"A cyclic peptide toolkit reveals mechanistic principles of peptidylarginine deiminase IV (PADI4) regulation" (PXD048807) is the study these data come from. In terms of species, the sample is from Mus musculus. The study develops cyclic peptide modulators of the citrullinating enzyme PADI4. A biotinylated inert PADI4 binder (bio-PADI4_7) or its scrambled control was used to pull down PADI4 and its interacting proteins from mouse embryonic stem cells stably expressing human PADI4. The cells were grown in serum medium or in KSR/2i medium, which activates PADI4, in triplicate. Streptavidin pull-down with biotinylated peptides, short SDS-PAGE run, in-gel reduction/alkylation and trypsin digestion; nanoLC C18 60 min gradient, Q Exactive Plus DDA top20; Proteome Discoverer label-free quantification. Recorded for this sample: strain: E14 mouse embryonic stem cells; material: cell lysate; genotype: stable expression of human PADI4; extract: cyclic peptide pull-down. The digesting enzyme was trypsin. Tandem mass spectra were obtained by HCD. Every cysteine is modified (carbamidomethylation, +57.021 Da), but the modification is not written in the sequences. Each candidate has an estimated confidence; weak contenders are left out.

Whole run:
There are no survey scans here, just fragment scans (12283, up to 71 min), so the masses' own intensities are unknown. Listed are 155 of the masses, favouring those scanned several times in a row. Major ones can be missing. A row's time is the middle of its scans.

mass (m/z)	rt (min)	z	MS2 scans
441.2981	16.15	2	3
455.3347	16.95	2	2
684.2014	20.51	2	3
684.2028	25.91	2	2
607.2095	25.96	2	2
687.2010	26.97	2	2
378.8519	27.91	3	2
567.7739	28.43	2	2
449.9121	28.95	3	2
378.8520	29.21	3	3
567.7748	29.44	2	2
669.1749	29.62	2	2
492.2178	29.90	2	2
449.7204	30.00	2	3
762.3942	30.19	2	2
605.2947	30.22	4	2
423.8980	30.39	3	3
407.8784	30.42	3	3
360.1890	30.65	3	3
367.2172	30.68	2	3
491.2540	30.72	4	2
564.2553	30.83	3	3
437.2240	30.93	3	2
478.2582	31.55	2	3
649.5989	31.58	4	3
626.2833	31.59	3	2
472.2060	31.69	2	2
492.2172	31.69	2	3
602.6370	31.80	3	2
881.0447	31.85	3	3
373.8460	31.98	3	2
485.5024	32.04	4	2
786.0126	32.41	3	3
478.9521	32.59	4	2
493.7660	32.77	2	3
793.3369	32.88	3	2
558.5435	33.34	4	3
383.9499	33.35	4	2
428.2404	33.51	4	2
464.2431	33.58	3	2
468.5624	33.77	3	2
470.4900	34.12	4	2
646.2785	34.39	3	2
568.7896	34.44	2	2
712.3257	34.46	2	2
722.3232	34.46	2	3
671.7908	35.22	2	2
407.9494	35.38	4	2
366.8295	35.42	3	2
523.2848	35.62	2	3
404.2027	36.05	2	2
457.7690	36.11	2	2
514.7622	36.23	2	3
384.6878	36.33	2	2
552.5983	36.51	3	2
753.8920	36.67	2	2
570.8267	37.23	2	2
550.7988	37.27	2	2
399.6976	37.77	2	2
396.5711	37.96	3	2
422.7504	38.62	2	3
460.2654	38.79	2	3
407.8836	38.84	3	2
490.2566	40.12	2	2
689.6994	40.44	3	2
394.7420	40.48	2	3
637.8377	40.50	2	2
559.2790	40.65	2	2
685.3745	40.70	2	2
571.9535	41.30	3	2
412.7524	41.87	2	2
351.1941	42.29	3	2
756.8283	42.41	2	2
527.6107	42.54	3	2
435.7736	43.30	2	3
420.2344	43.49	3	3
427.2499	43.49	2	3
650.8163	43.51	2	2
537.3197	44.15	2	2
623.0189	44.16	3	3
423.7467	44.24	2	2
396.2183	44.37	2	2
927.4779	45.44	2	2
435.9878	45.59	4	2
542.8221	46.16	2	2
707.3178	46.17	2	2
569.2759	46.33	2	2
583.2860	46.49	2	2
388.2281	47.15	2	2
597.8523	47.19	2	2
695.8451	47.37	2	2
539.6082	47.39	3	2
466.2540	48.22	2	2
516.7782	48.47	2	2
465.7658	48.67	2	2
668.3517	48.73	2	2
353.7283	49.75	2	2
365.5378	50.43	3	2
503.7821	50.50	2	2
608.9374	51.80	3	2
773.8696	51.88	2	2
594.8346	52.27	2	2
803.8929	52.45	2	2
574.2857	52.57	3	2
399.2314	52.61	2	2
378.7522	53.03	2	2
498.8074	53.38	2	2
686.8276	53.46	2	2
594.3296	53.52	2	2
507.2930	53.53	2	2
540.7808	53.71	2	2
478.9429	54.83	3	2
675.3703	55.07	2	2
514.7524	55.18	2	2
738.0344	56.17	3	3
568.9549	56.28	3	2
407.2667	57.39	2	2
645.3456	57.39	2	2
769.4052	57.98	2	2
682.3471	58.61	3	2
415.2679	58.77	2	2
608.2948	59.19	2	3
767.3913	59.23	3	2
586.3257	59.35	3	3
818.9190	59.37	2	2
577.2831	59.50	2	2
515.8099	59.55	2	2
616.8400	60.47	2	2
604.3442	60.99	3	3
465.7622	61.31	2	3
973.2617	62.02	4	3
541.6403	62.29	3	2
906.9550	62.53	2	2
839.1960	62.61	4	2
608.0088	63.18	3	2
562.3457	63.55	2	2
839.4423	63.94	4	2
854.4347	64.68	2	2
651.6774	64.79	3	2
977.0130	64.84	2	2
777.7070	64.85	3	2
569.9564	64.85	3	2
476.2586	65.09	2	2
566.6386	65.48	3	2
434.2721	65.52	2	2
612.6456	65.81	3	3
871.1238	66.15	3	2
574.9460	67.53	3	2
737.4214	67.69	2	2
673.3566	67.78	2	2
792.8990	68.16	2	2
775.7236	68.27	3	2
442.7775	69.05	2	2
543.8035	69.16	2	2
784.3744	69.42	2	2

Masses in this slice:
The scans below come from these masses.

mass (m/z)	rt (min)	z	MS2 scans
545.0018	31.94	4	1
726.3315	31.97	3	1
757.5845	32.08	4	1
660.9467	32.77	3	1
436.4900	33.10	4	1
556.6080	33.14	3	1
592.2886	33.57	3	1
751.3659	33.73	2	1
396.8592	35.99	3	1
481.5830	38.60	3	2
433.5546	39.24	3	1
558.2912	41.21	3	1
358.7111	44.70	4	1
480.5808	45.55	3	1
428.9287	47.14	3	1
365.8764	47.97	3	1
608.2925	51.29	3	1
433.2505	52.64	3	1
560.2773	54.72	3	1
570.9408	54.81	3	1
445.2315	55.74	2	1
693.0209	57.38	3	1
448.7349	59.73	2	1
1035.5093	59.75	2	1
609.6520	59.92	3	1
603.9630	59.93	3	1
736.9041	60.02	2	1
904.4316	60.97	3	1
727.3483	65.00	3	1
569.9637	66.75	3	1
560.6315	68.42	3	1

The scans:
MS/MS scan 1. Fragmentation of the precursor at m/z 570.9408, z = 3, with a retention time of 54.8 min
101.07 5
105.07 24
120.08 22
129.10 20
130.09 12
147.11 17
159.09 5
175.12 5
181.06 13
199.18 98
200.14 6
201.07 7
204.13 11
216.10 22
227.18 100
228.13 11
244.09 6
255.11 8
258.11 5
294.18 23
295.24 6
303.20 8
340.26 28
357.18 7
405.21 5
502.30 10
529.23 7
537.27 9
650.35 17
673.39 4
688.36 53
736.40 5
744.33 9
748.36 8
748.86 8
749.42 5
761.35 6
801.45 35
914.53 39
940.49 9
Annotation: [(147.11, "y1 +K"), (294.18, "y2 +F"), (537.27, "y4 +NE"), (650.35, "y5 +L"), (749.42, "y6 +V"), (748.36, "y11(2+)"), (216.10, "b2 +SQ"), (744.33, "b6"), (129.10, "y1-H2O"), (130.09, "y1-NH3"), (405.21, "y3-H2O"), (357.18, "int. LNE"), (529.23, "int. QERD"), (101.07, "immonium Q"), (120.08, "immonium F"), (159.09, "immonium W"), (748.86, "y11(2+) 13C")]
Hits:
#1 SQQERDW[Dioxidation]VLNEFK (prob. 0.90)

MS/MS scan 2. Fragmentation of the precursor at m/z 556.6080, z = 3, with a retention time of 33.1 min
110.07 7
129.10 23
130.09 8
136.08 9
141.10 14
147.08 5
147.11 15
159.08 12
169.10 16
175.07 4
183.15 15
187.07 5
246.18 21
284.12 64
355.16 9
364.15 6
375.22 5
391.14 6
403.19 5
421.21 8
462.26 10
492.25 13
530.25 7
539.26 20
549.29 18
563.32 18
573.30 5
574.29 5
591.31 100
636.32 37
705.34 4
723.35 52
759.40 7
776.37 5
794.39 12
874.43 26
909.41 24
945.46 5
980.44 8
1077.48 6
Annotation: [(147.11, "y1 +K"), (246.18, "y2 +V"), (375.22, "y3 +E"), (462.26, "y4 +S"), (549.29, "y5 +S"), (636.32, "y6 +S"), (723.35, "y7 +S"), (794.39, "y8 +A"), (909.41, "y9 +D"), (980.44, "y10 +A"), (539.26, "y11(2+) +P"), (421.21, "b3 +KYE"), (492.25, "b4 +A"), (591.31, "b5 +V"), (759.40, "b7 +PA"), (874.43, "b8 +D"), (945.46, "b9 +A"), (129.10, "y1-H2O"), (130.09, "y1-NH3"), (705.34, "y7-H2O"), (776.37, "y8-H2O"), (530.25, "y11-H2O(2+)"), (403.19, "b3-H2O"), (573.30, "b5-H2O"), (574.29, "b5-NH3"), (563.32, "a5"), (141.10, "int. PA-CO"), (147.08, "int. SS-CO"), (159.08, "int. AS"), (169.10, "int. PA"), (175.07, "int. SS"), (187.07, "int. AD"), (284.12, "int. PAD"), (355.16, "int. PADA"), (364.15, "int. YEA"), (391.14, "int. SSSE"), (136.08, "immonium Y")]
Hits:
#1 KYEAVPADASSSSEVK (prob. 0.99)

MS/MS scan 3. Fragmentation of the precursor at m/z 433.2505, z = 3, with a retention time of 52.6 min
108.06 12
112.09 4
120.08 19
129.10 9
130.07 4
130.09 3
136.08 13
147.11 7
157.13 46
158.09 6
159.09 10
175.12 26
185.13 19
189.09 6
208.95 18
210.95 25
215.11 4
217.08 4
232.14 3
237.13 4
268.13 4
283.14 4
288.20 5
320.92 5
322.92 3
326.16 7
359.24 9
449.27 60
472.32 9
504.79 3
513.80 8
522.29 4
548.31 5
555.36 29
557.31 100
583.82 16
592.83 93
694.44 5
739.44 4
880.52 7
Annotation: [(175.12, "y1 +R"), (232.14, "y2 +G"), (555.36, "y5 +PLL"), (449.27, "y7(2+) +WR"), (513.80, "y8(2+) +E"), (557.31, "y9(2+) +S"), (592.83, "y10(2+) +A"), (185.13, "b2 +LA"), (158.09, "y1-NH3"), (215.11, "y2-NH3"), (694.44, "y6-NH3"), (880.52, "y7-NH3"), (504.79, "y8-H2O(2+)"), (548.31, "y9-H2O(2+)"), (583.82, "y10-H2O(2+)"), (157.13, "a2"), (189.09, "int. SE-CO"), (217.08, "int. SE"), (112.09, "immonium R-NH3"), (159.09, "immonium W")]
Hits:
#1 LASEWRPLLGR (prob. 0.99)

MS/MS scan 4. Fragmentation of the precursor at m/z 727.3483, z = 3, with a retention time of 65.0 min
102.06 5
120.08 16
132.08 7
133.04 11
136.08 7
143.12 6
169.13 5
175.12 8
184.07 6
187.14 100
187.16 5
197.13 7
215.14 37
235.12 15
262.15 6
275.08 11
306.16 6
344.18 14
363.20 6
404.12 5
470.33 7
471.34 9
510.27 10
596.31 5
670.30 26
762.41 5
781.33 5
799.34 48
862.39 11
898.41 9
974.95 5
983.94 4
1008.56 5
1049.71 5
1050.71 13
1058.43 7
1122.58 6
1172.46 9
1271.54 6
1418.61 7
Annotation: [(175.12, "y1 +R"), (262.15, "y2 +S"), (363.20, "y3 +T"), (510.27, "y4 +F"), (670.30, "y5 +C"), (799.34, "y6 +E"), (898.41, "y7 +V"), (1058.43, "y8 +C"), (1172.46, "y9 +N"), (1271.54, "y10 +V"), (1418.61, "y11 +F"), (862.39, "y14(2+) +PHA"), (215.14, "b2 +TL"), (344.18, "b3 +E"), (762.41, "b7"), (1008.56, "b9 +FV"), (1122.58, "b10 +N"), (781.33, "y6-H2O"), (974.95, "y16-NH3(2+)"), (197.13, "b2-H2O"), (187.14, "a2"), (235.12, "int. PH"), (275.08, "int. NC"), (306.16, "int. PHA"), (102.06, "immonium E"), (120.08, "immonium F"), (133.04, "immonium C(cam)")]
Hits:
#1 TLELPHAFVNCVECFTSR (prob. 0.99)

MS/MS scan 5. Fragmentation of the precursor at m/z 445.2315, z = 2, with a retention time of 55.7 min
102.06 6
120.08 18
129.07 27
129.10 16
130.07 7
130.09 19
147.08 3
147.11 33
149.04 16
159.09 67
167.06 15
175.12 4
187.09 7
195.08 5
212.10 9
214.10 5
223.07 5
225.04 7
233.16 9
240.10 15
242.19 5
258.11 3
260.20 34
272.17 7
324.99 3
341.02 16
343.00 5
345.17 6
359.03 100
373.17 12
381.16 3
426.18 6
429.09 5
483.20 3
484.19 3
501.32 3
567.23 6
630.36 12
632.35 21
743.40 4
Annotation: [(175.12, "y1 +R"), (501.32, "y4 +VNL"), (632.35, "y5 +M"), (258.11, "b2 +QE"), (743.40, "y6-H2O"), (240.10, "b2-H2O"), (102.06, "immonium E")]
Hits:
#1 QEMVNLR (prob. 0.50)
#2 EQMAAALR (prob. 0.10)
#3 something else (prob. 0.40)
Different peptides fit this precursor.

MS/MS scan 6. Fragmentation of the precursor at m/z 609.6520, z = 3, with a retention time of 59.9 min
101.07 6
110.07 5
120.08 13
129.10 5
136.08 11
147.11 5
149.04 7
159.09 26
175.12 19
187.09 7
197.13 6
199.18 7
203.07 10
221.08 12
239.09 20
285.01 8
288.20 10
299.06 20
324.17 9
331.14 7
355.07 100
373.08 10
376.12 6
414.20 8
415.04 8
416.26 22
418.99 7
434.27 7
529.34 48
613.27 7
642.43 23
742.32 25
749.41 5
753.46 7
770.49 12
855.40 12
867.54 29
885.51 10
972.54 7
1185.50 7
Annotation: [(175.12, "y1 +R"), (288.20, "y2 +I"), (416.26, "y3 +Q"), (529.34, "y4 +L"), (642.43, "y5 +L"), (770.49, "y6 +Q"), (885.51, "y7 +D"), (324.17, "b3 +SVH"), (613.27, "b5 +AW[Dioxidation]"), (742.32, "b6 +E"), (855.40, "b7 +I"), (753.46, "y6-NH3"), (203.07, "int. SD"), (101.07, "immonium Q"), (110.07, "immonium H"), (159.09, "immonium W")]
Hits:
#1 SVHAW[Dioxidation]EISDQLLQIR (prob. 0.85)
#2 something else (prob. 0.15)

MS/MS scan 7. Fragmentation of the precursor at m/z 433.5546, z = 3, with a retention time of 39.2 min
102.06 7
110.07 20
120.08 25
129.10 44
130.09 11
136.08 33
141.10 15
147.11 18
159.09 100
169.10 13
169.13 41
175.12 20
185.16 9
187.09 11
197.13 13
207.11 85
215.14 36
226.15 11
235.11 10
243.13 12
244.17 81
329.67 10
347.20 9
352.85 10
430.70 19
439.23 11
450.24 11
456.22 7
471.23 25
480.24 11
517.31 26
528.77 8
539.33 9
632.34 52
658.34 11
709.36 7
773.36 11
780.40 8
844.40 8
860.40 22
Annotation: [(175.12, "y1 +R"), (450.24, "y3 +FQ"), (658.34, "y5 +AH"), (329.67, "y5(2+)"), (773.36, "y6 +D"), (860.40, "y7 +S"), (430.70, "y7(2+)"), (480.24, "y8(2+) +V"), (528.77, "y9(2+) +P"), (352.85, "y9(3+)"), (243.13, "b2 +LE"), (471.23, "y8-H2O(2+)"), (215.14, "a2"), (102.06, "immonium E"), (110.07, "immonium H"), (120.08, "immonium F")]
Hits:
#1 LEPVSDAHFQR (prob. 0.99)

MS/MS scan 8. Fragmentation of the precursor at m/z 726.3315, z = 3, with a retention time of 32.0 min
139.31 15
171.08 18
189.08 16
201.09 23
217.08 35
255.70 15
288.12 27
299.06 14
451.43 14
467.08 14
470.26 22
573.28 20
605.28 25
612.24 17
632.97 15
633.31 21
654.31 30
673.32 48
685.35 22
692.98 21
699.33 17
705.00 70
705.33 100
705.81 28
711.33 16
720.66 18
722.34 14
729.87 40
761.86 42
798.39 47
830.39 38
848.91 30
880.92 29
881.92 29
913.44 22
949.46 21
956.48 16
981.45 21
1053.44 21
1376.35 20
Annotation: [(605.28, "y10(2+)"), (705.33, "y12(2+) +AE"), (761.86, "y13(2+) +L"), (830.39, "y14(2+) +H"), (880.92, "y15(2+) +T"), (654.31, "y17(3+) +AE"), (217.08, "b2 +TD"), (288.12, "b3 +A"), (573.28, "y10-CH4SO(2+)"), (673.32, "y12-CH4SO(2+)"), (729.87, "y13-CH4SO(2+)"), (798.39, "y14-CH4SO(2+)"), (848.91, "y15-CH4SO(2+)"), (189.08, "a2"), (705.00, "parent-CH4SO(3+)"), (720.66, "parent-NH3(3+)")]
Hits:
#1 TDAETHLAEM[Oxidation]RQEAQSTSR (prob. 0.90)

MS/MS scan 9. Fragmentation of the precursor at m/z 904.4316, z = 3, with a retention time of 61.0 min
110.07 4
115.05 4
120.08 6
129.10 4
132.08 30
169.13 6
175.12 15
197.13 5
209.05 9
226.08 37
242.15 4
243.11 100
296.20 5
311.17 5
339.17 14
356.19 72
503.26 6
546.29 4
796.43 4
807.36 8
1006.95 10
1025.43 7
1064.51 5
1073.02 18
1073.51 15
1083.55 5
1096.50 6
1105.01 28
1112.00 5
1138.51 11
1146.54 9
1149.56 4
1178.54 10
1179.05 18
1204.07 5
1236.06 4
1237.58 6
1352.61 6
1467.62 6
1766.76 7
Annotation: [(175.12, "y1 +R"), (546.29, "y4 +ELE"), (807.36, "y6 +CT"), (1025.43, "y7 +W[Dioxidation]"), (1138.51, "y8 +L"), (1237.58, "y9 +V"), (1352.61, "y10 +D"), (1467.62, "y11 +D"), (1766.76, "y14 +NGK"), (1006.95, "y16(2+) +VM[Oxidation]"), (1105.01, "y18(2+) +PV"), (1178.54, "y19(2+) +F"), (243.11, "b2 +NQ"), (356.19, "b3 +L"), (503.26, "b4 +F"), (1073.02, "y18-CH4SO(2+)"), (1096.50, "y18-NH3(2+)"), (1146.54, "y19-CH4SO(2+)"), (226.08, "b2-NH3"), (339.17, "b3-NH3"), (169.13, "int. PV-CO"), (197.13, "int. PV"), (242.15, "int. QL"), (296.20, "int. PVV"), (120.08, "immonium F"), (1179.05, "y19(2+) 13C")]
Hits:
#1 NQLFPVVM[Oxidation]NGKDDVLW[Dioxidation]CTELER (prob. 0.90)

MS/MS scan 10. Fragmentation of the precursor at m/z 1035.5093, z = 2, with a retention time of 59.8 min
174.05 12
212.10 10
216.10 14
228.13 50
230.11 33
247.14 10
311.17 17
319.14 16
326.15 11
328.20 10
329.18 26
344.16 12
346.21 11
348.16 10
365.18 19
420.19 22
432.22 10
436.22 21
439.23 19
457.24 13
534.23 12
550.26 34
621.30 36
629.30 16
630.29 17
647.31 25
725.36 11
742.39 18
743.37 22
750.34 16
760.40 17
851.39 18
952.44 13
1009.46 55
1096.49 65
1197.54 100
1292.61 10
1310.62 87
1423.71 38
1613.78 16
Annotation: [(647.31, "y5"), (760.40, "y6 +L"), (1197.54, "b10"), (1310.62, "b11 +I"), (1423.71, "b12 +L"), (630.29, "y5-NH3"), (742.39, "y6-H2O"), (743.37, "y6-NH3"), (629.30, "b6-H3PO4"), (1292.61, "b11-H2O")]
Hits:
#1 VSLT[Phospho]DMVQRSILQENTR (prob. 0.20)
#2 VS[Phospho]LTDMVQRSILQENTR (prob. 0.15)
#3 something else (prob. 0.65)
Localization is not certain.

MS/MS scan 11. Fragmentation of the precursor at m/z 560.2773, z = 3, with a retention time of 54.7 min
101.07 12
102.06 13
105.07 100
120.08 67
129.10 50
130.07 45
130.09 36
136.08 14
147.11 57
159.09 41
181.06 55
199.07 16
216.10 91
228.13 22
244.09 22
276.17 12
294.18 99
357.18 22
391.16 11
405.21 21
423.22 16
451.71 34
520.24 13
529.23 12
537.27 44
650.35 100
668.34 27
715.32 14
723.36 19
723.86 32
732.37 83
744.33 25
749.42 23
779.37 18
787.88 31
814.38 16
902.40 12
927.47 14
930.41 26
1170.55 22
Against scan 1, this peptide measures about 31.99 Da lighter. Shared peaks include that scan's b2, b6, y1, y2, y4, y5 and y6. Shifted by that mass, divided by the ion's charge: that scan's y11(2+) to 732.37.
Annotation: [(147.11, "y1 +K"), (294.18, "y2 +F"), (423.22, "y3 +E"), (537.27, "y4 +N"), (650.35, "y5 +L"), (749.42, "y6 +V"), (668.34, "y10(2+)"), (732.37, "y11(2+) +Q"), (216.10, "b2 +SQ"), (744.33, "b6"), (930.41, "b7 +W"), (129.10, "y1-H2O"), (130.09, "y1-NH3"), (276.17, "y2-H2O"), (405.21, "y3-H2O"), (520.24, "y4-NH3"), (723.36, "y11-H2O(2+)"), (723.86, "y11-NH3(2+)"), (787.88, "y12-NH3(2+)"), (199.07, "b2-NH3"), (228.13, "int. LN"), (244.09, "int. NE"), (357.18, "int. LNE"), (391.16, "int. NEF"), (529.23, "int. QERD"), (101.07, "immonium Q"), (102.06, "immonium E"), (120.08, "immonium F"), (159.09, "immonium W")]
Hits:
#1 SQQERDWVLNEFK (prob. 0.99)

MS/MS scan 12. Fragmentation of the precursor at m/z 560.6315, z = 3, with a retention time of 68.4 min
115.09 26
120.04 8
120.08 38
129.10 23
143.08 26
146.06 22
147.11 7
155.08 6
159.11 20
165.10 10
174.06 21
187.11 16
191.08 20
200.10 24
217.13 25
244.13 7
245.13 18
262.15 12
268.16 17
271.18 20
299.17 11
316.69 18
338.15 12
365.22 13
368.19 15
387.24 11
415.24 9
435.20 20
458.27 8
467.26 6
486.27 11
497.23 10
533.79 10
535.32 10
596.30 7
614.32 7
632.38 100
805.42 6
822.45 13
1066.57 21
Annotation: [(147.11, "y1 +K"), (365.22, "y3 +FA"), (535.32, "y5 +GL"), (268.16, "y5(2+)"), (632.38, "y6 +P"), (316.69, "y6(2+)"), (822.45, "y7 +W[Trp->Kynurenin]"), (1066.57, "y9 +PF"), (533.79, "y9(2+)"), (143.08, "b2 +AA"), (200.10, "b3 +G"), (299.17, "b4 +V"), (614.32, "b7 +SVE"), (129.10, "y1-H2O"), (805.42, "y7-NH3"), (368.19, "b5-H2O"), (467.26, "b6-H2O"), (596.30, "b7-H2O"), (115.09, "a2"), (271.18, "a4"), (155.08, "int. PG"), (159.11, "int. VS-CO"), (187.11, "int. VS"), (217.13, "int. PF-CO"), (244.13, "int. GVS"), (245.13, "int. PF"), (338.15, "int. FW[Trp->Kynurenin]"), (415.24, "int. PGLF"), (435.20, "int. PFW[Trp->Kynurenin]"), (486.27, "int. PGLFA"), (120.08, "immonium F")]
Hits:
#1 AAGVSVEPFW[Trp->Kynurenin]PGLFAK (prob. 0.90)

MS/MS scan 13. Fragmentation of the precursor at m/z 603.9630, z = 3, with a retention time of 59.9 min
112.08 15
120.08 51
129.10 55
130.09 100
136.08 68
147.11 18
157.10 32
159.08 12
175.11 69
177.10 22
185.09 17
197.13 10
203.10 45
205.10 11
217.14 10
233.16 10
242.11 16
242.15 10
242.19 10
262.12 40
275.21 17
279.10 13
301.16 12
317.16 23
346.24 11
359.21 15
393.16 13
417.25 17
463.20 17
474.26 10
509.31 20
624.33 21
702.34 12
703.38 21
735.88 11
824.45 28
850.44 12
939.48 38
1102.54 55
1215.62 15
Annotation: [(147.11, "y1 +K"), (275.21, "y2 +K"), (346.24, "y3 +A"), (509.31, "y4 +Y"), (624.33, "y5 +D"), (824.45, "y7 +SL"), (939.48, "y8 +D"), (1102.54, "y9 +Y"), (1215.62, "y10 +I"), (702.34, "y12(2+) +GM"), (203.10, "b2 +TT"), (129.10, "y1-H2O"), (130.09, "y1-NH3"), (185.09, "b2-H2O"), (242.11, "b3-H2O"), (175.11, "a2"), (159.08, "int. TG"), (177.10, "int. GF-CO"), (205.10, "int. GF"), (262.12, "int. GFG"), (279.10, "int. YD"), (393.16, "int. GFGM"), (120.08, "immonium F"), (136.08, "immonium Y")]
Hits:
#1 TTGFGMIYDSLDYAKK (prob. 0.99)

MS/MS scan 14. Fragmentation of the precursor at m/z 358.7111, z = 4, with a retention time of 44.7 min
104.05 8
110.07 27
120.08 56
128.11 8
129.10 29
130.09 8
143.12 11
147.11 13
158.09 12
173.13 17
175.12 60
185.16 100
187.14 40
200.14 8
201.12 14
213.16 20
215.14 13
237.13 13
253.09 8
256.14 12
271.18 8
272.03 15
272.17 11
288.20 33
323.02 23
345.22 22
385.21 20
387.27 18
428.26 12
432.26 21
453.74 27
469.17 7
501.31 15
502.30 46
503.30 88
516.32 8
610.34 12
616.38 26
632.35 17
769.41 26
Annotation: [(175.12, "y1 +R"), (288.20, "y2 +I"), (387.27, "y3 +V"), (501.31, "y5 +GG"), (632.35, "y6 +M"), (769.41, "y7 +H"), (385.21, "y7(2+)"), (453.74, "y8(2+) +H"), (610.34, "y11(2+) +TLV"), (213.16, "b2 +LV"), (158.09, "y1-NH3"), (271.18, "y2-NH3"), (185.16, "a2"), (173.13, "int. VT-CO"), (187.14, "int. TL-CO"), (201.12, "int. VT"), (215.14, "int. TL"), (237.13, "int. VH"), (104.05, "immonium M"), (110.07, "immonium H")]
Hits:
#1 LVTLVHHMGGVIR (prob. 0.99)

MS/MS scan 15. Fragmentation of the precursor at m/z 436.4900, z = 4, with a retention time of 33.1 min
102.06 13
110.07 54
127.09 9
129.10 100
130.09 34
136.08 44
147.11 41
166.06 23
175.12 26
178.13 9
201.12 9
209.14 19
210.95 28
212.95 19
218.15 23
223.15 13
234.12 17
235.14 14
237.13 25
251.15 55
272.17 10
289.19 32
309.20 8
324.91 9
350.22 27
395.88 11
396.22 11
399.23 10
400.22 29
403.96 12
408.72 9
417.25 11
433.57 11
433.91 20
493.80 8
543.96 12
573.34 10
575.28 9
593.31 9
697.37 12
Annotation: [(147.11, "y1 +K"), (218.15, "y2 +A"), (289.19, "y3 +A"), (417.25, "y4 +Q"), (493.80, "y9(2+)"), (697.37, "y12(2+) +YED"), (543.96, "y14(3+) +HV"), (251.15, "b2 +IH"), (350.22, "b3 +V"), (129.10, "y1-H2O"), (130.09, "y1-NH3"), (201.12, "y2-NH3"), (399.23, "y4-H2O"), (400.22, "y4-NH3"), (223.15, "a2"), (209.14, "int. HV-CO"), (237.13, "int. HV"), (102.06, "immonium E"), (110.07, "immonium H"), (136.08, "immonium Y")]
Hits:
#1 IHVYEDKKEALQAAK (prob. 0.99)

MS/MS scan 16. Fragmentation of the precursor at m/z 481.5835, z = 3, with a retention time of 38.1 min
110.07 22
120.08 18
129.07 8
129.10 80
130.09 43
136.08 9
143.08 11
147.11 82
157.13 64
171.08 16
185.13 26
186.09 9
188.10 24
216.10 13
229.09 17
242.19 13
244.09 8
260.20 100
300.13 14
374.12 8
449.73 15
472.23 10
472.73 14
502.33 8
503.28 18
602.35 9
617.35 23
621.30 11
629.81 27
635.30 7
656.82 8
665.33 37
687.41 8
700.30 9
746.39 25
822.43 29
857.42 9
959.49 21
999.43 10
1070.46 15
Annotation: [(147.11, "y1 +K"), (260.20, "y2 +L"), (503.28, "y5 +GAD"), (602.35, "y6 +V"), (822.43, "y8 +GY"), (959.49, "y9 +H"), (629.81, "y12(2+) +NNA"), (665.33, "y13(2+) +A"), (185.13, "b2 +LA"), (129.10, "y1-H2O"), (130.09, "y1-NH3"), (242.19, "y2-H2O"), (656.82, "y13-NH3(2+)"), (157.13, "a2"), (129.07, "int. GA"), (186.09, "int. AN"), (229.09, "int. NN"), (244.09, "int. GAD"), (300.13, "int. ANN"), (110.07, "immonium H"), (136.08, "immonium Y")]
Hits:
#1 LANNAHGYVGADLK (prob. 0.99)

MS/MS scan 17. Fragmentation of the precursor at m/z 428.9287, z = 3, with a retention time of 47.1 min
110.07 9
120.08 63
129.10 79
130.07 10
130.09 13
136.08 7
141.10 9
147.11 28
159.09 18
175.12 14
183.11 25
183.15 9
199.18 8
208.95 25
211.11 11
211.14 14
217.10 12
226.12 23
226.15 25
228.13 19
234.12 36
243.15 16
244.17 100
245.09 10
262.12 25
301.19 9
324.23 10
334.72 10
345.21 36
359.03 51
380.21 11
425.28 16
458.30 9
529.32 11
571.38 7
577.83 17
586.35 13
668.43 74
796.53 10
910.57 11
Annotation: [(147.11, "y1 +K"), (244.17, "y2 +P"), (345.21, "y3 +T"), (458.30, "y4 +I"), (571.38, "y5 +L"), (668.43, "y6 +P"), (334.72, "y6(2+)"), (796.53, "y7 +K"), (910.57, "y8 +N"), (529.32, "y9(2+) +F"), (586.35, "y10(2+) +N"), (228.13, "b2 +IN"), (129.10, "y1-H2O"), (130.09, "y1-NH3"), (226.15, "y2-H2O"), (577.83, "y10-NH3(2+)"), (211.11, "b2-NH3"), (183.15, "int. PL-CO"), (211.14, "int. PL"), (234.12, "int. NF-CO"), (243.15, "int. NK"), (262.12, "int. NF"), (324.23, "int. PLI"), (425.28, "int. PLIT"), (120.08, "immonium F")]
Hits:
#1 INFNKPLITPK (prob. 0.99)

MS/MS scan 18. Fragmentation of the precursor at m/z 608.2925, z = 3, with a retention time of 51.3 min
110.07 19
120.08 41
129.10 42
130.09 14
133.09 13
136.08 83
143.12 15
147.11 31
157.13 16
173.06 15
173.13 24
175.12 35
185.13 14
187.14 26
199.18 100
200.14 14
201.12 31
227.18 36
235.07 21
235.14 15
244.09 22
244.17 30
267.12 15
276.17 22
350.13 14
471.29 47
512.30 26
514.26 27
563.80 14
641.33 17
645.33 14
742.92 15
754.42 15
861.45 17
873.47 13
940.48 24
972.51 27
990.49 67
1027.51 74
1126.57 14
Annotation: [(175.12, "y1 +R"), (276.17, "y2 +T"), (512.30, "y4 +HV"), (641.33, "y5 +E"), (754.42, "y6 +L"), (940.48, "y8 +GE"), (1027.51, "y9 +S"), (514.26, "y9(2+)"), (1126.57, "y10 +V"), (563.80, "y10(2+)"), (645.33, "y11(2+) +Y"), (201.12, "b2 +IS"), (173.13, "a2"), (350.13, "int. ADY"), (110.07, "immonium H"), (136.08, "immonium Y")]
Hits:
#1 ISM[Oxidation]ADYVSGELEHVTR (prob. 0.99)

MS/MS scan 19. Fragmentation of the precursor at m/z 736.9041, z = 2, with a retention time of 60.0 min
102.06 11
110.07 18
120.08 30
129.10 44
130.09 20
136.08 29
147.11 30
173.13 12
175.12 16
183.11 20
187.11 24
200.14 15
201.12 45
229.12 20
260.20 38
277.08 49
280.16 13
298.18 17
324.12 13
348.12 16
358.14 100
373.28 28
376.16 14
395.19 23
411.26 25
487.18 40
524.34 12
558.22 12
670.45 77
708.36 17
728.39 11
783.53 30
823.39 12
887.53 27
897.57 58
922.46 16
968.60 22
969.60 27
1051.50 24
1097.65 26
Annotation: [(147.11, "y1 +K"), (260.20, "y2 +L"), (373.28, "y3 +L"), (670.45, "y6 +PSI"), (783.53, "y7 +L"), (897.57, "y8 +N"), (968.60, "y9 +A"), (1097.65, "y10 +E"), (229.12, "b2 +EV"), (376.16, "b3 +M[Oxidation]"), (129.10, "y1-H2O"), (130.09, "y1-NH3"), (358.14, "b3-H2O"), (487.18, "b4-H2O"), (558.22, "b5-H2O"), (102.06, "a1"), (201.12, "a2"), (728.39, "parent-NH3(2+)"), (277.08, "int. M[Oxidation]E"), (280.16, "int. LPS-H2O"), (298.18, "int. LPS"), (348.12, "int. M[Oxidation]EA"), (411.26, "int. LPSI"), (524.34, "int. PSILL"), (969.60, "y9 13C")]
Hits:
#1 EVM[Oxidation]EANLPSILLK (prob. 0.99)

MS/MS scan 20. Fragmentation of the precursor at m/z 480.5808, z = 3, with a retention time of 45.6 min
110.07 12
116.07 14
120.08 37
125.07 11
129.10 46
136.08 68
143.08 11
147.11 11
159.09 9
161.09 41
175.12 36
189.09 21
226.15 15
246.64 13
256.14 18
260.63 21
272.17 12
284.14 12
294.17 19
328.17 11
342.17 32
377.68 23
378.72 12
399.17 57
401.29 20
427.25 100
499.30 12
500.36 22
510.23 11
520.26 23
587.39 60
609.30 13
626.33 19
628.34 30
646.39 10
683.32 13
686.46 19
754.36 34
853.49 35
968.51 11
Annotation: [(175.12, "y1 +R"), (272.17, "y2 +P"), (499.30, "y4 +NL"), (628.34, "y5 +E"), (378.72, "y6(2+) +K"), (853.49, "y7 +P"), (427.25, "y7(2+)"), (968.51, "y8 +D"), (626.33, "y10(2+) +PW"), (189.09, "b2 +TS"), (161.09, "a2"), (399.17, "int. PWD"), (159.09, "immonium W")]
Hits:
#1 TSPWDPKENLPR (prob. 0.99)

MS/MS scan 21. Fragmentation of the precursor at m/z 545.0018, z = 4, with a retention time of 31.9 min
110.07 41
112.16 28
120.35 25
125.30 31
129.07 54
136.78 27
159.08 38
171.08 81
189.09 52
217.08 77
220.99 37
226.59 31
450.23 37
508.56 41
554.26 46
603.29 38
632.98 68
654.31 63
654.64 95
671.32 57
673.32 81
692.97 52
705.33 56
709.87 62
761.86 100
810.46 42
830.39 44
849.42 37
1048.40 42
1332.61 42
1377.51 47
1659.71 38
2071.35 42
The same neutral mass as scan 8, at another charge and at about the same time. Recurring here: scan 8's b2, y12(2+), y13(2+), y14(2+) and y17(3+).
Annotation: [(450.23, "y4"), (705.33, "y12(2+)"), (761.86, "y13(2+) +L"), (830.39, "y14(2+) +H"), (654.31, "y17(3+) +AET"), (217.08, "b2 +TD"), (673.32, "y12-CH4SO(2+)"), (189.09, "a2"), (110.07, "immonium H"), (654.64, "y17(3+) 13C")]
Hits:
#1 TDAETHLAEM[Oxidation]RQEAQSTSR (prob. 0.90)

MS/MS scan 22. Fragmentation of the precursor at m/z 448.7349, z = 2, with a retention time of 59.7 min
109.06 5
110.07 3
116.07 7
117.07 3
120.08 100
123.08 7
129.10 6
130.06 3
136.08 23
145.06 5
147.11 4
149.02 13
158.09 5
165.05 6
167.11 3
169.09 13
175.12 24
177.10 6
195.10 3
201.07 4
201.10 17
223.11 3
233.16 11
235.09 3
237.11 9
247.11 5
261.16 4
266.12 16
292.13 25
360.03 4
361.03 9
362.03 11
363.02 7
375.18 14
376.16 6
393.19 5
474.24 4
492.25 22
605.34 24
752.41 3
Annotation: [(175.12, "y1 +R"), (393.19, "y2 +W[Dioxidation]"), (492.25, "y3 +V"), (605.34, "y4 +L"), (752.41, "y5 +F"), (145.06, "b2 +SG"), (292.13, "b3 +F"), (158.09, "y1-NH3"), (375.18, "y2-H2O"), (376.16, "y2-NH3"), (474.24, "y3-H2O"), (117.07, "a2"), (233.16, "int. FL-CO"), (261.16, "int. FL"), (120.08, "immonium F")]
Hits:
#1 SGFLVW[Dioxidation]R (prob. 0.90)

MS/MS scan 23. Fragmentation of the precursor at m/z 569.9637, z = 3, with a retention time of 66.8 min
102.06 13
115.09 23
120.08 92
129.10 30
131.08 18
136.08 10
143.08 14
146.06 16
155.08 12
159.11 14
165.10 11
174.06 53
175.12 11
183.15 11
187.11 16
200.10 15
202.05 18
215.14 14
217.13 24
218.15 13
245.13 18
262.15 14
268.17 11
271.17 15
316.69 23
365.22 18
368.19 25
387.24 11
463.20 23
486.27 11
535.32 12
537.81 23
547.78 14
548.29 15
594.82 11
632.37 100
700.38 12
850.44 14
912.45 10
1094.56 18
Compared with scan 12, this peptide measures about 28.00 Da heavier. The peaks in common include that scan's b2, b3, y3, y5, y5(2+), y6 and y6(2+). Moved by the same mass, divided by the ion's charge: that scan's y7 to 850.44, y9 to 1094.56, y9(2+) to 547.78.
Annotation: [(218.15, "y2 +AK"), (365.22, "y3 +F"), (535.32, "y5 +GL"), (268.17, "y5(2+)"), (632.37, "y6 +P"), (316.69, "y6(2+)"), (850.44, "y7 +W[Dioxidation]"), (1094.56, "y9 +PF"), (547.78, "y9(2+)"), (143.08, "b2 +AA"), (200.10, "b3 +G"), (129.10, "y1-H2O"), (368.19, "b5-H2O"), (115.09, "a2"), (155.08, "int. PG"), (159.11, "int. VS-CO"), (187.11, "int. VS"), (217.13, "int. PF-CO"), (245.13, "int. PF"), (463.20, "int. PFW[Dioxidation]"), (486.27, "int. PGLFA"), (102.06, "immonium E"), (120.08, "immonium F"), (548.29, "y9(2+) 13C")]
Hits:
#1 AAGVSVEPFW[Dioxidation]PGLFAK (prob. 0.90)

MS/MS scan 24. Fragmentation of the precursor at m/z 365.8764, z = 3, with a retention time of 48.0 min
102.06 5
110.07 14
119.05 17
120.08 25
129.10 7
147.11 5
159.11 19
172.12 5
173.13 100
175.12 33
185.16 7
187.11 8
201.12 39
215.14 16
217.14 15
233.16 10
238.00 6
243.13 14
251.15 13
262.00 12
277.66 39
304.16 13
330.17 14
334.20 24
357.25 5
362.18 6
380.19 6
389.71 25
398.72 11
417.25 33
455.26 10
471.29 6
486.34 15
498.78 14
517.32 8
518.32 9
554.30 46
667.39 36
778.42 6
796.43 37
Annotation: [(175.12, "y1 +R"), (304.16, "y2 +E"), (417.25, "y3 +I"), (554.30, "y4 +H"), (277.66, "y4(2+)"), (667.39, "y5 +L"), (334.20, "y5(2+)"), (796.43, "y6 +E"), (398.72, "y6(2+)"), (455.26, "y7(2+) +L"), (498.78, "y8(2+) +S"), (187.11, "b2 +VS"), (778.42, "y6-H2O"), (389.71, "y6-H2O(2+)"), (159.11, "a2"), (173.13, "int. SL-CO"), (201.12, "int. SL"), (215.14, "int. LE-CO"), (243.13, "int. LE"), (251.15, "int. LH"), (330.17, "int. SLE"), (362.18, "int. ELH-H2O"), (380.19, "int. ELH"), (102.06, "immonium E"), (110.07, "immonium H")]
Hits:
#1 VSLELHIER (prob. 0.99)

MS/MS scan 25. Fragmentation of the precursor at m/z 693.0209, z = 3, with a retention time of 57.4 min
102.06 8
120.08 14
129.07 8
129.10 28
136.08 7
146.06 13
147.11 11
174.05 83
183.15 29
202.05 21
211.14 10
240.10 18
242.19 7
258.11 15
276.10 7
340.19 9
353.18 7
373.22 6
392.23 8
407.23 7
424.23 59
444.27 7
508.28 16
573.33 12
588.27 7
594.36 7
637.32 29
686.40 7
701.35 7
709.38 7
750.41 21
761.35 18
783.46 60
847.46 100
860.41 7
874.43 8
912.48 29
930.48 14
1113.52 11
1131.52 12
Annotation: [(147.11, "y1 +K"), (407.23, "y3 +M[Oxidation]I"), (508.28, "y4 +T"), (637.32, "y5 +E"), (750.41, "y6 +L"), (847.46, "y7 +P"), (424.23, "y7(2+)"), (258.11, "b2 +EQ"), (1131.52, "b9"), (129.10, "y1-H2O"), (242.19, "y2-H2O"), (573.33, "y5-CH4SO"), (686.40, "y6-CH4SO"), (783.46, "y7-CH4SO"), (392.23, "y7-CH4SO(2+)"), (240.10, "b2-H2O"), (353.18, "b3-H2O"), (594.36, "b5-H2O"), (709.38, "b6-H2O"), (1113.52, "b9-H2O"), (102.06, "a1"), (183.15, "int. PL-CO"), (211.14, "int. PL"), (276.10, "int. GW[Dioxidation]"), (340.19, "int. PLE"), (588.27, "int. PLETM[Oxidation]"), (701.35, "int. PLETM[Oxidation]I")]
Hits:
#1 EQIKLDEGW[Dioxidation]VPLETM[Oxidation]IK (prob. 0.85)
#2 something else (prob. 0.15)

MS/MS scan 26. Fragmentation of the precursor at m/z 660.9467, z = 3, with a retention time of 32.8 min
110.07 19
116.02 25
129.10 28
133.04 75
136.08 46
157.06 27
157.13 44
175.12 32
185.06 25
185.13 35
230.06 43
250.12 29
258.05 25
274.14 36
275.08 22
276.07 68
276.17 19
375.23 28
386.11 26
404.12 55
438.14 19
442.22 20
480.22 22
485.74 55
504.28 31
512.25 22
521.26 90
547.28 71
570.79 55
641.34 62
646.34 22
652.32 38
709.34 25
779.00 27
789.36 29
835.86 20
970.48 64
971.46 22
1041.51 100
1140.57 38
Annotation: [(175.12, "y1 +R"), (276.17, "y2 +T"), (375.23, "y3 +V"), (504.28, "y4 +E"), (641.34, "y5 +H"), (442.22, "y7(2+) +NQ"), (970.48, "y8 +S"), (485.74, "y8(2+)"), (1041.51, "y9 +A"), (521.26, "y9(2+)"), (1140.57, "y10 +V"), (570.79, "y10(2+)"), (652.32, "y11(2+) +Y"), (709.34, "y12(2+) +N"), (789.36, "y13(2+) +C"), (276.07, "b2 +CD"), (404.12, "b3 +Q"), (512.25, "y9-H2O(2+)"), (258.05, "b2-H2O"), (386.11, "b3-H2O"), (133.04, "a1"), (275.08, "int. CN"), (438.14, "int. CNY"), (110.07, "immonium H"), (136.08, "immonium Y")]
Hits:
#1 CDQCNYVASNQHEVTR (prob. 0.99)

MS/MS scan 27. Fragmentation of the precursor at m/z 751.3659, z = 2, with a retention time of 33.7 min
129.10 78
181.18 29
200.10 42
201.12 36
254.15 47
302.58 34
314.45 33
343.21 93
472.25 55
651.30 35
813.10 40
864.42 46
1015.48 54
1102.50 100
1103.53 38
Annotation: [(343.21, "y3 +PAR"), (472.25, "y4 +E"), (1015.48, "y9"), (1102.50, "y10 +S"), (651.30, "y12(2+) +AQ"), (201.12, "b2 +LS"), (254.15, "b3-H2O"), (200.10, "int. AQ")]
Hits:
#1 LSAQSN[Deamidated]SNNIEPAR (prob. 0.35)
#2 LSAQSNSN[Deamidated]NIEPAR (prob. 0.30)
#3 LSAQSNSNN[Deamidated]IEPAR (prob. 0.20)
#4 something else (prob. 0.15)
Localization is not certain.

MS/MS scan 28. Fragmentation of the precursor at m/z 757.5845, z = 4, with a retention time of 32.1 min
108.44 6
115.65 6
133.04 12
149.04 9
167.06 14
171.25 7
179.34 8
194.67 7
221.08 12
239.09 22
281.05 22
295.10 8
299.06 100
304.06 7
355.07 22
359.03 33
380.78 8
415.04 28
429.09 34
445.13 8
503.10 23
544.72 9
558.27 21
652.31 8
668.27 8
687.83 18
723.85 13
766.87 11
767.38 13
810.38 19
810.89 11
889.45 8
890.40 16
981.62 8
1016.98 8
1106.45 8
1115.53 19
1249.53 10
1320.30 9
Annotation: [(889.45, "y8"), (1115.53, "y10 +PE"), (558.27, "y10(2+)"), (652.31, "y12(2+) +ST"), (687.83, "y13(2+) +A"), (766.87, "y15(2+) +SA"), (810.38, "y16(2+) +S"), (890.40, "y17(2+) +C"), (1106.45, "b10"), (133.04, "immonium C(cam)")]
Hits:
#1 SSTEDRTEEAAACSSAASTPEGNKQGTER (prob. 0.90)

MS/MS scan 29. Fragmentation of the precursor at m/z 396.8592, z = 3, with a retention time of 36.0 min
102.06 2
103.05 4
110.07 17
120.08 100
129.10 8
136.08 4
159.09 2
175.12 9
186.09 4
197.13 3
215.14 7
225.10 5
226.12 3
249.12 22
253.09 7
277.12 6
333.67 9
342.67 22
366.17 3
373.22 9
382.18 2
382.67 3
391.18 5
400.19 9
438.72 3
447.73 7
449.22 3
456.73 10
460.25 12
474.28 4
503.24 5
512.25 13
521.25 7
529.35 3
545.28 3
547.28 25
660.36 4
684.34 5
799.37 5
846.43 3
Annotation: [(175.12, "y1 +R"), (373.22, "y3 +PT"), (460.25, "y4 +S"), (547.28, "y5 +S"), (684.34, "y6 +H"), (342.67, "y6(2+)"), (799.37, "y7 +D"), (400.19, "y7(2+)"), (456.73, "y8(2+) +L"), (521.25, "y9(2+) +E"), (277.12, "b2 +FE"), (333.67, "y6-H2O(2+)"), (447.73, "y8-H2O(2+)"), (512.25, "y9-H2O(2+)"), (249.12, "a2"), (391.18, "parent-NH3(3+)"), (225.10, "int. HS"), (253.09, "int. DH"), (366.17, "int. LDH"), (102.06, "immonium E"), (110.07, "immonium H"), (120.08, "immonium F")]
Hits:
#1 FELDHSSPTR (prob. 0.99)

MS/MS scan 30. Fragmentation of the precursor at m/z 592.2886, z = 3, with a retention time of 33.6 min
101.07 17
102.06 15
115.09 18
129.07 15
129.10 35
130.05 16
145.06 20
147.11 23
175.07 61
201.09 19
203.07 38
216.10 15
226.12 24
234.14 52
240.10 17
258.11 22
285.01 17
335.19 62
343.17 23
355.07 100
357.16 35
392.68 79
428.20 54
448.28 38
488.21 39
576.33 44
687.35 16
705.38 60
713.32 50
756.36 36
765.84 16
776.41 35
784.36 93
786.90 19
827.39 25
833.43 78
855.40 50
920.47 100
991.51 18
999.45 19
Annotation: [(147.11, "y1 +K"), (234.14, "y2 +S"), (335.19, "y3 +T"), (448.28, "y4 +L"), (576.33, "y5 +Q"), (705.38, "y6 +E"), (776.41, "y7 +A"), (833.43, "y8 +G"), (920.47, "y9 +S"), (991.51, "y10 +A"), (786.90, "y15(2+)"), (203.07, "b2 +DS"), (488.21, "b4 +ER"), (713.32, "b6 +PQ"), (357.16, "b6(2+)"), (784.36, "b7 +A"), (392.68, "b7(2+)"), (855.40, "b8 +A"), (428.20, "b8(2+)"), (999.45, "b10 +SG"), (129.10, "y1-H2O"), (175.07, "a2"), (756.36, "a7"), (129.07, "int. GA"), (145.06, "int. SG"), (201.09, "int. AE"), (216.10, "int. ASG"), (226.12, "int. PQ"), (240.10, "int. EQ-H2O"), (258.11, "int. EQ"), (101.07, "immonium Q"), (102.06, "immonium E")]
Hits:
#1 DSERPQAASGAEQLTSK (prob. 0.99)

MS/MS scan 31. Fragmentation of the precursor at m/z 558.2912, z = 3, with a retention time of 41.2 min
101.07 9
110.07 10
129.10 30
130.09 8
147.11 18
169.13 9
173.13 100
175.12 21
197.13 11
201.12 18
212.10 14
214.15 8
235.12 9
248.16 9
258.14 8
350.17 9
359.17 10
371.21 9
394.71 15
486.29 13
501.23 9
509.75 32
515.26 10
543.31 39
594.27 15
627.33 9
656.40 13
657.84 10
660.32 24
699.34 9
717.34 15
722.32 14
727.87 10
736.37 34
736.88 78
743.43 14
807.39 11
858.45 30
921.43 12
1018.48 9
Annotation: [(175.12, "y1 +R"), (594.27, "y5"), (722.32, "y6 +Q"), (515.26, "y9(2+) +PPL"), (371.21, "b7(2+)"), (627.33, "b6-NH3"), (101.07, "a1"), (214.15, "a2"), (110.07, "immonium H")]
Hits:
#1 QLPHPAPPLQASCTR (prob. 0.90)
Further peaks fit a co-eluting peptide: VPNFPADETK, 2+, precursor 559.28. Ions: y1 147.11, b2 197.13, y2 248.16, y6 660.32, y7 807.39, y8 921.43, y9 1018.48

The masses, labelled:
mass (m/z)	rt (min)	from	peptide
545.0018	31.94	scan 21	TDAETHLAEM[Oxidation]RQEAQSTSR
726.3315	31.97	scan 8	TDAETHLAEM[Oxidation]RQEAQSTSR
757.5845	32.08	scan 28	SSTEDRTEEAAACSSAASTPEGNKQGTER
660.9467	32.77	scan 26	CDQCNYVASNQHEVTR
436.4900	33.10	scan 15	IHVYEDKKEALQAAK
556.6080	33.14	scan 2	KYEAVPADASSSSEVK
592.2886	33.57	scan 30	DSERPQAASGAEQLTSK
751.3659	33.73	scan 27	LSAQSN[Deamidated]SNNIEPAR (site uncertain)
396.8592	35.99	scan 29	FELDHSSPTR
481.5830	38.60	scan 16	LANNAHGYVGADLK
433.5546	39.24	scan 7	LEPVSDAHFQR
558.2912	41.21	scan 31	QLPHPAPPLQASCTR
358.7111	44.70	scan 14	LVTLVHHMGGVIR
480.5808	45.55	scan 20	TSPWDPKENLPR
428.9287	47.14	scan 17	INFNKPLITPK
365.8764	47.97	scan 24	VSLELHIER
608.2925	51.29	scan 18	ISM[Oxidation]ADYVSGELEHVTR
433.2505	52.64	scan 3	LASEWRPLLGR
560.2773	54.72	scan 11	SQQERDWVLNEFK
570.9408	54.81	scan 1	SQQERDW[Dioxidation]VLNEFK
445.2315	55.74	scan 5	QEMVNLR (uncertain)
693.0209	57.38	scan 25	EQIKLDEGW[Dioxidation]VPLETM[Oxidation]IK
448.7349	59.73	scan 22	SGFLVW[Dioxidation]R
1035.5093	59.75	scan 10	VSLT[Phospho]DMVQRSILQENTR (only a guess)
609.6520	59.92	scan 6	SVHAW[Dioxidation]EISDQLLQIR
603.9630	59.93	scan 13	TTGFGMIYDSLDYAKK
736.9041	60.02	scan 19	EVM[Oxidation]EANLPSILLK
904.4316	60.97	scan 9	NQLFPVVM[Oxidation]NGKDDVLW[Dioxidation]CTELER
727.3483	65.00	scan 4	TLELPHAFVNCVECFTSR
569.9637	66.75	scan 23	AAGVSVEPFW[Dioxidation]PGLFAK
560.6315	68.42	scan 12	AAGVSVEPFW[Trp->Kynurenin]PGLFAK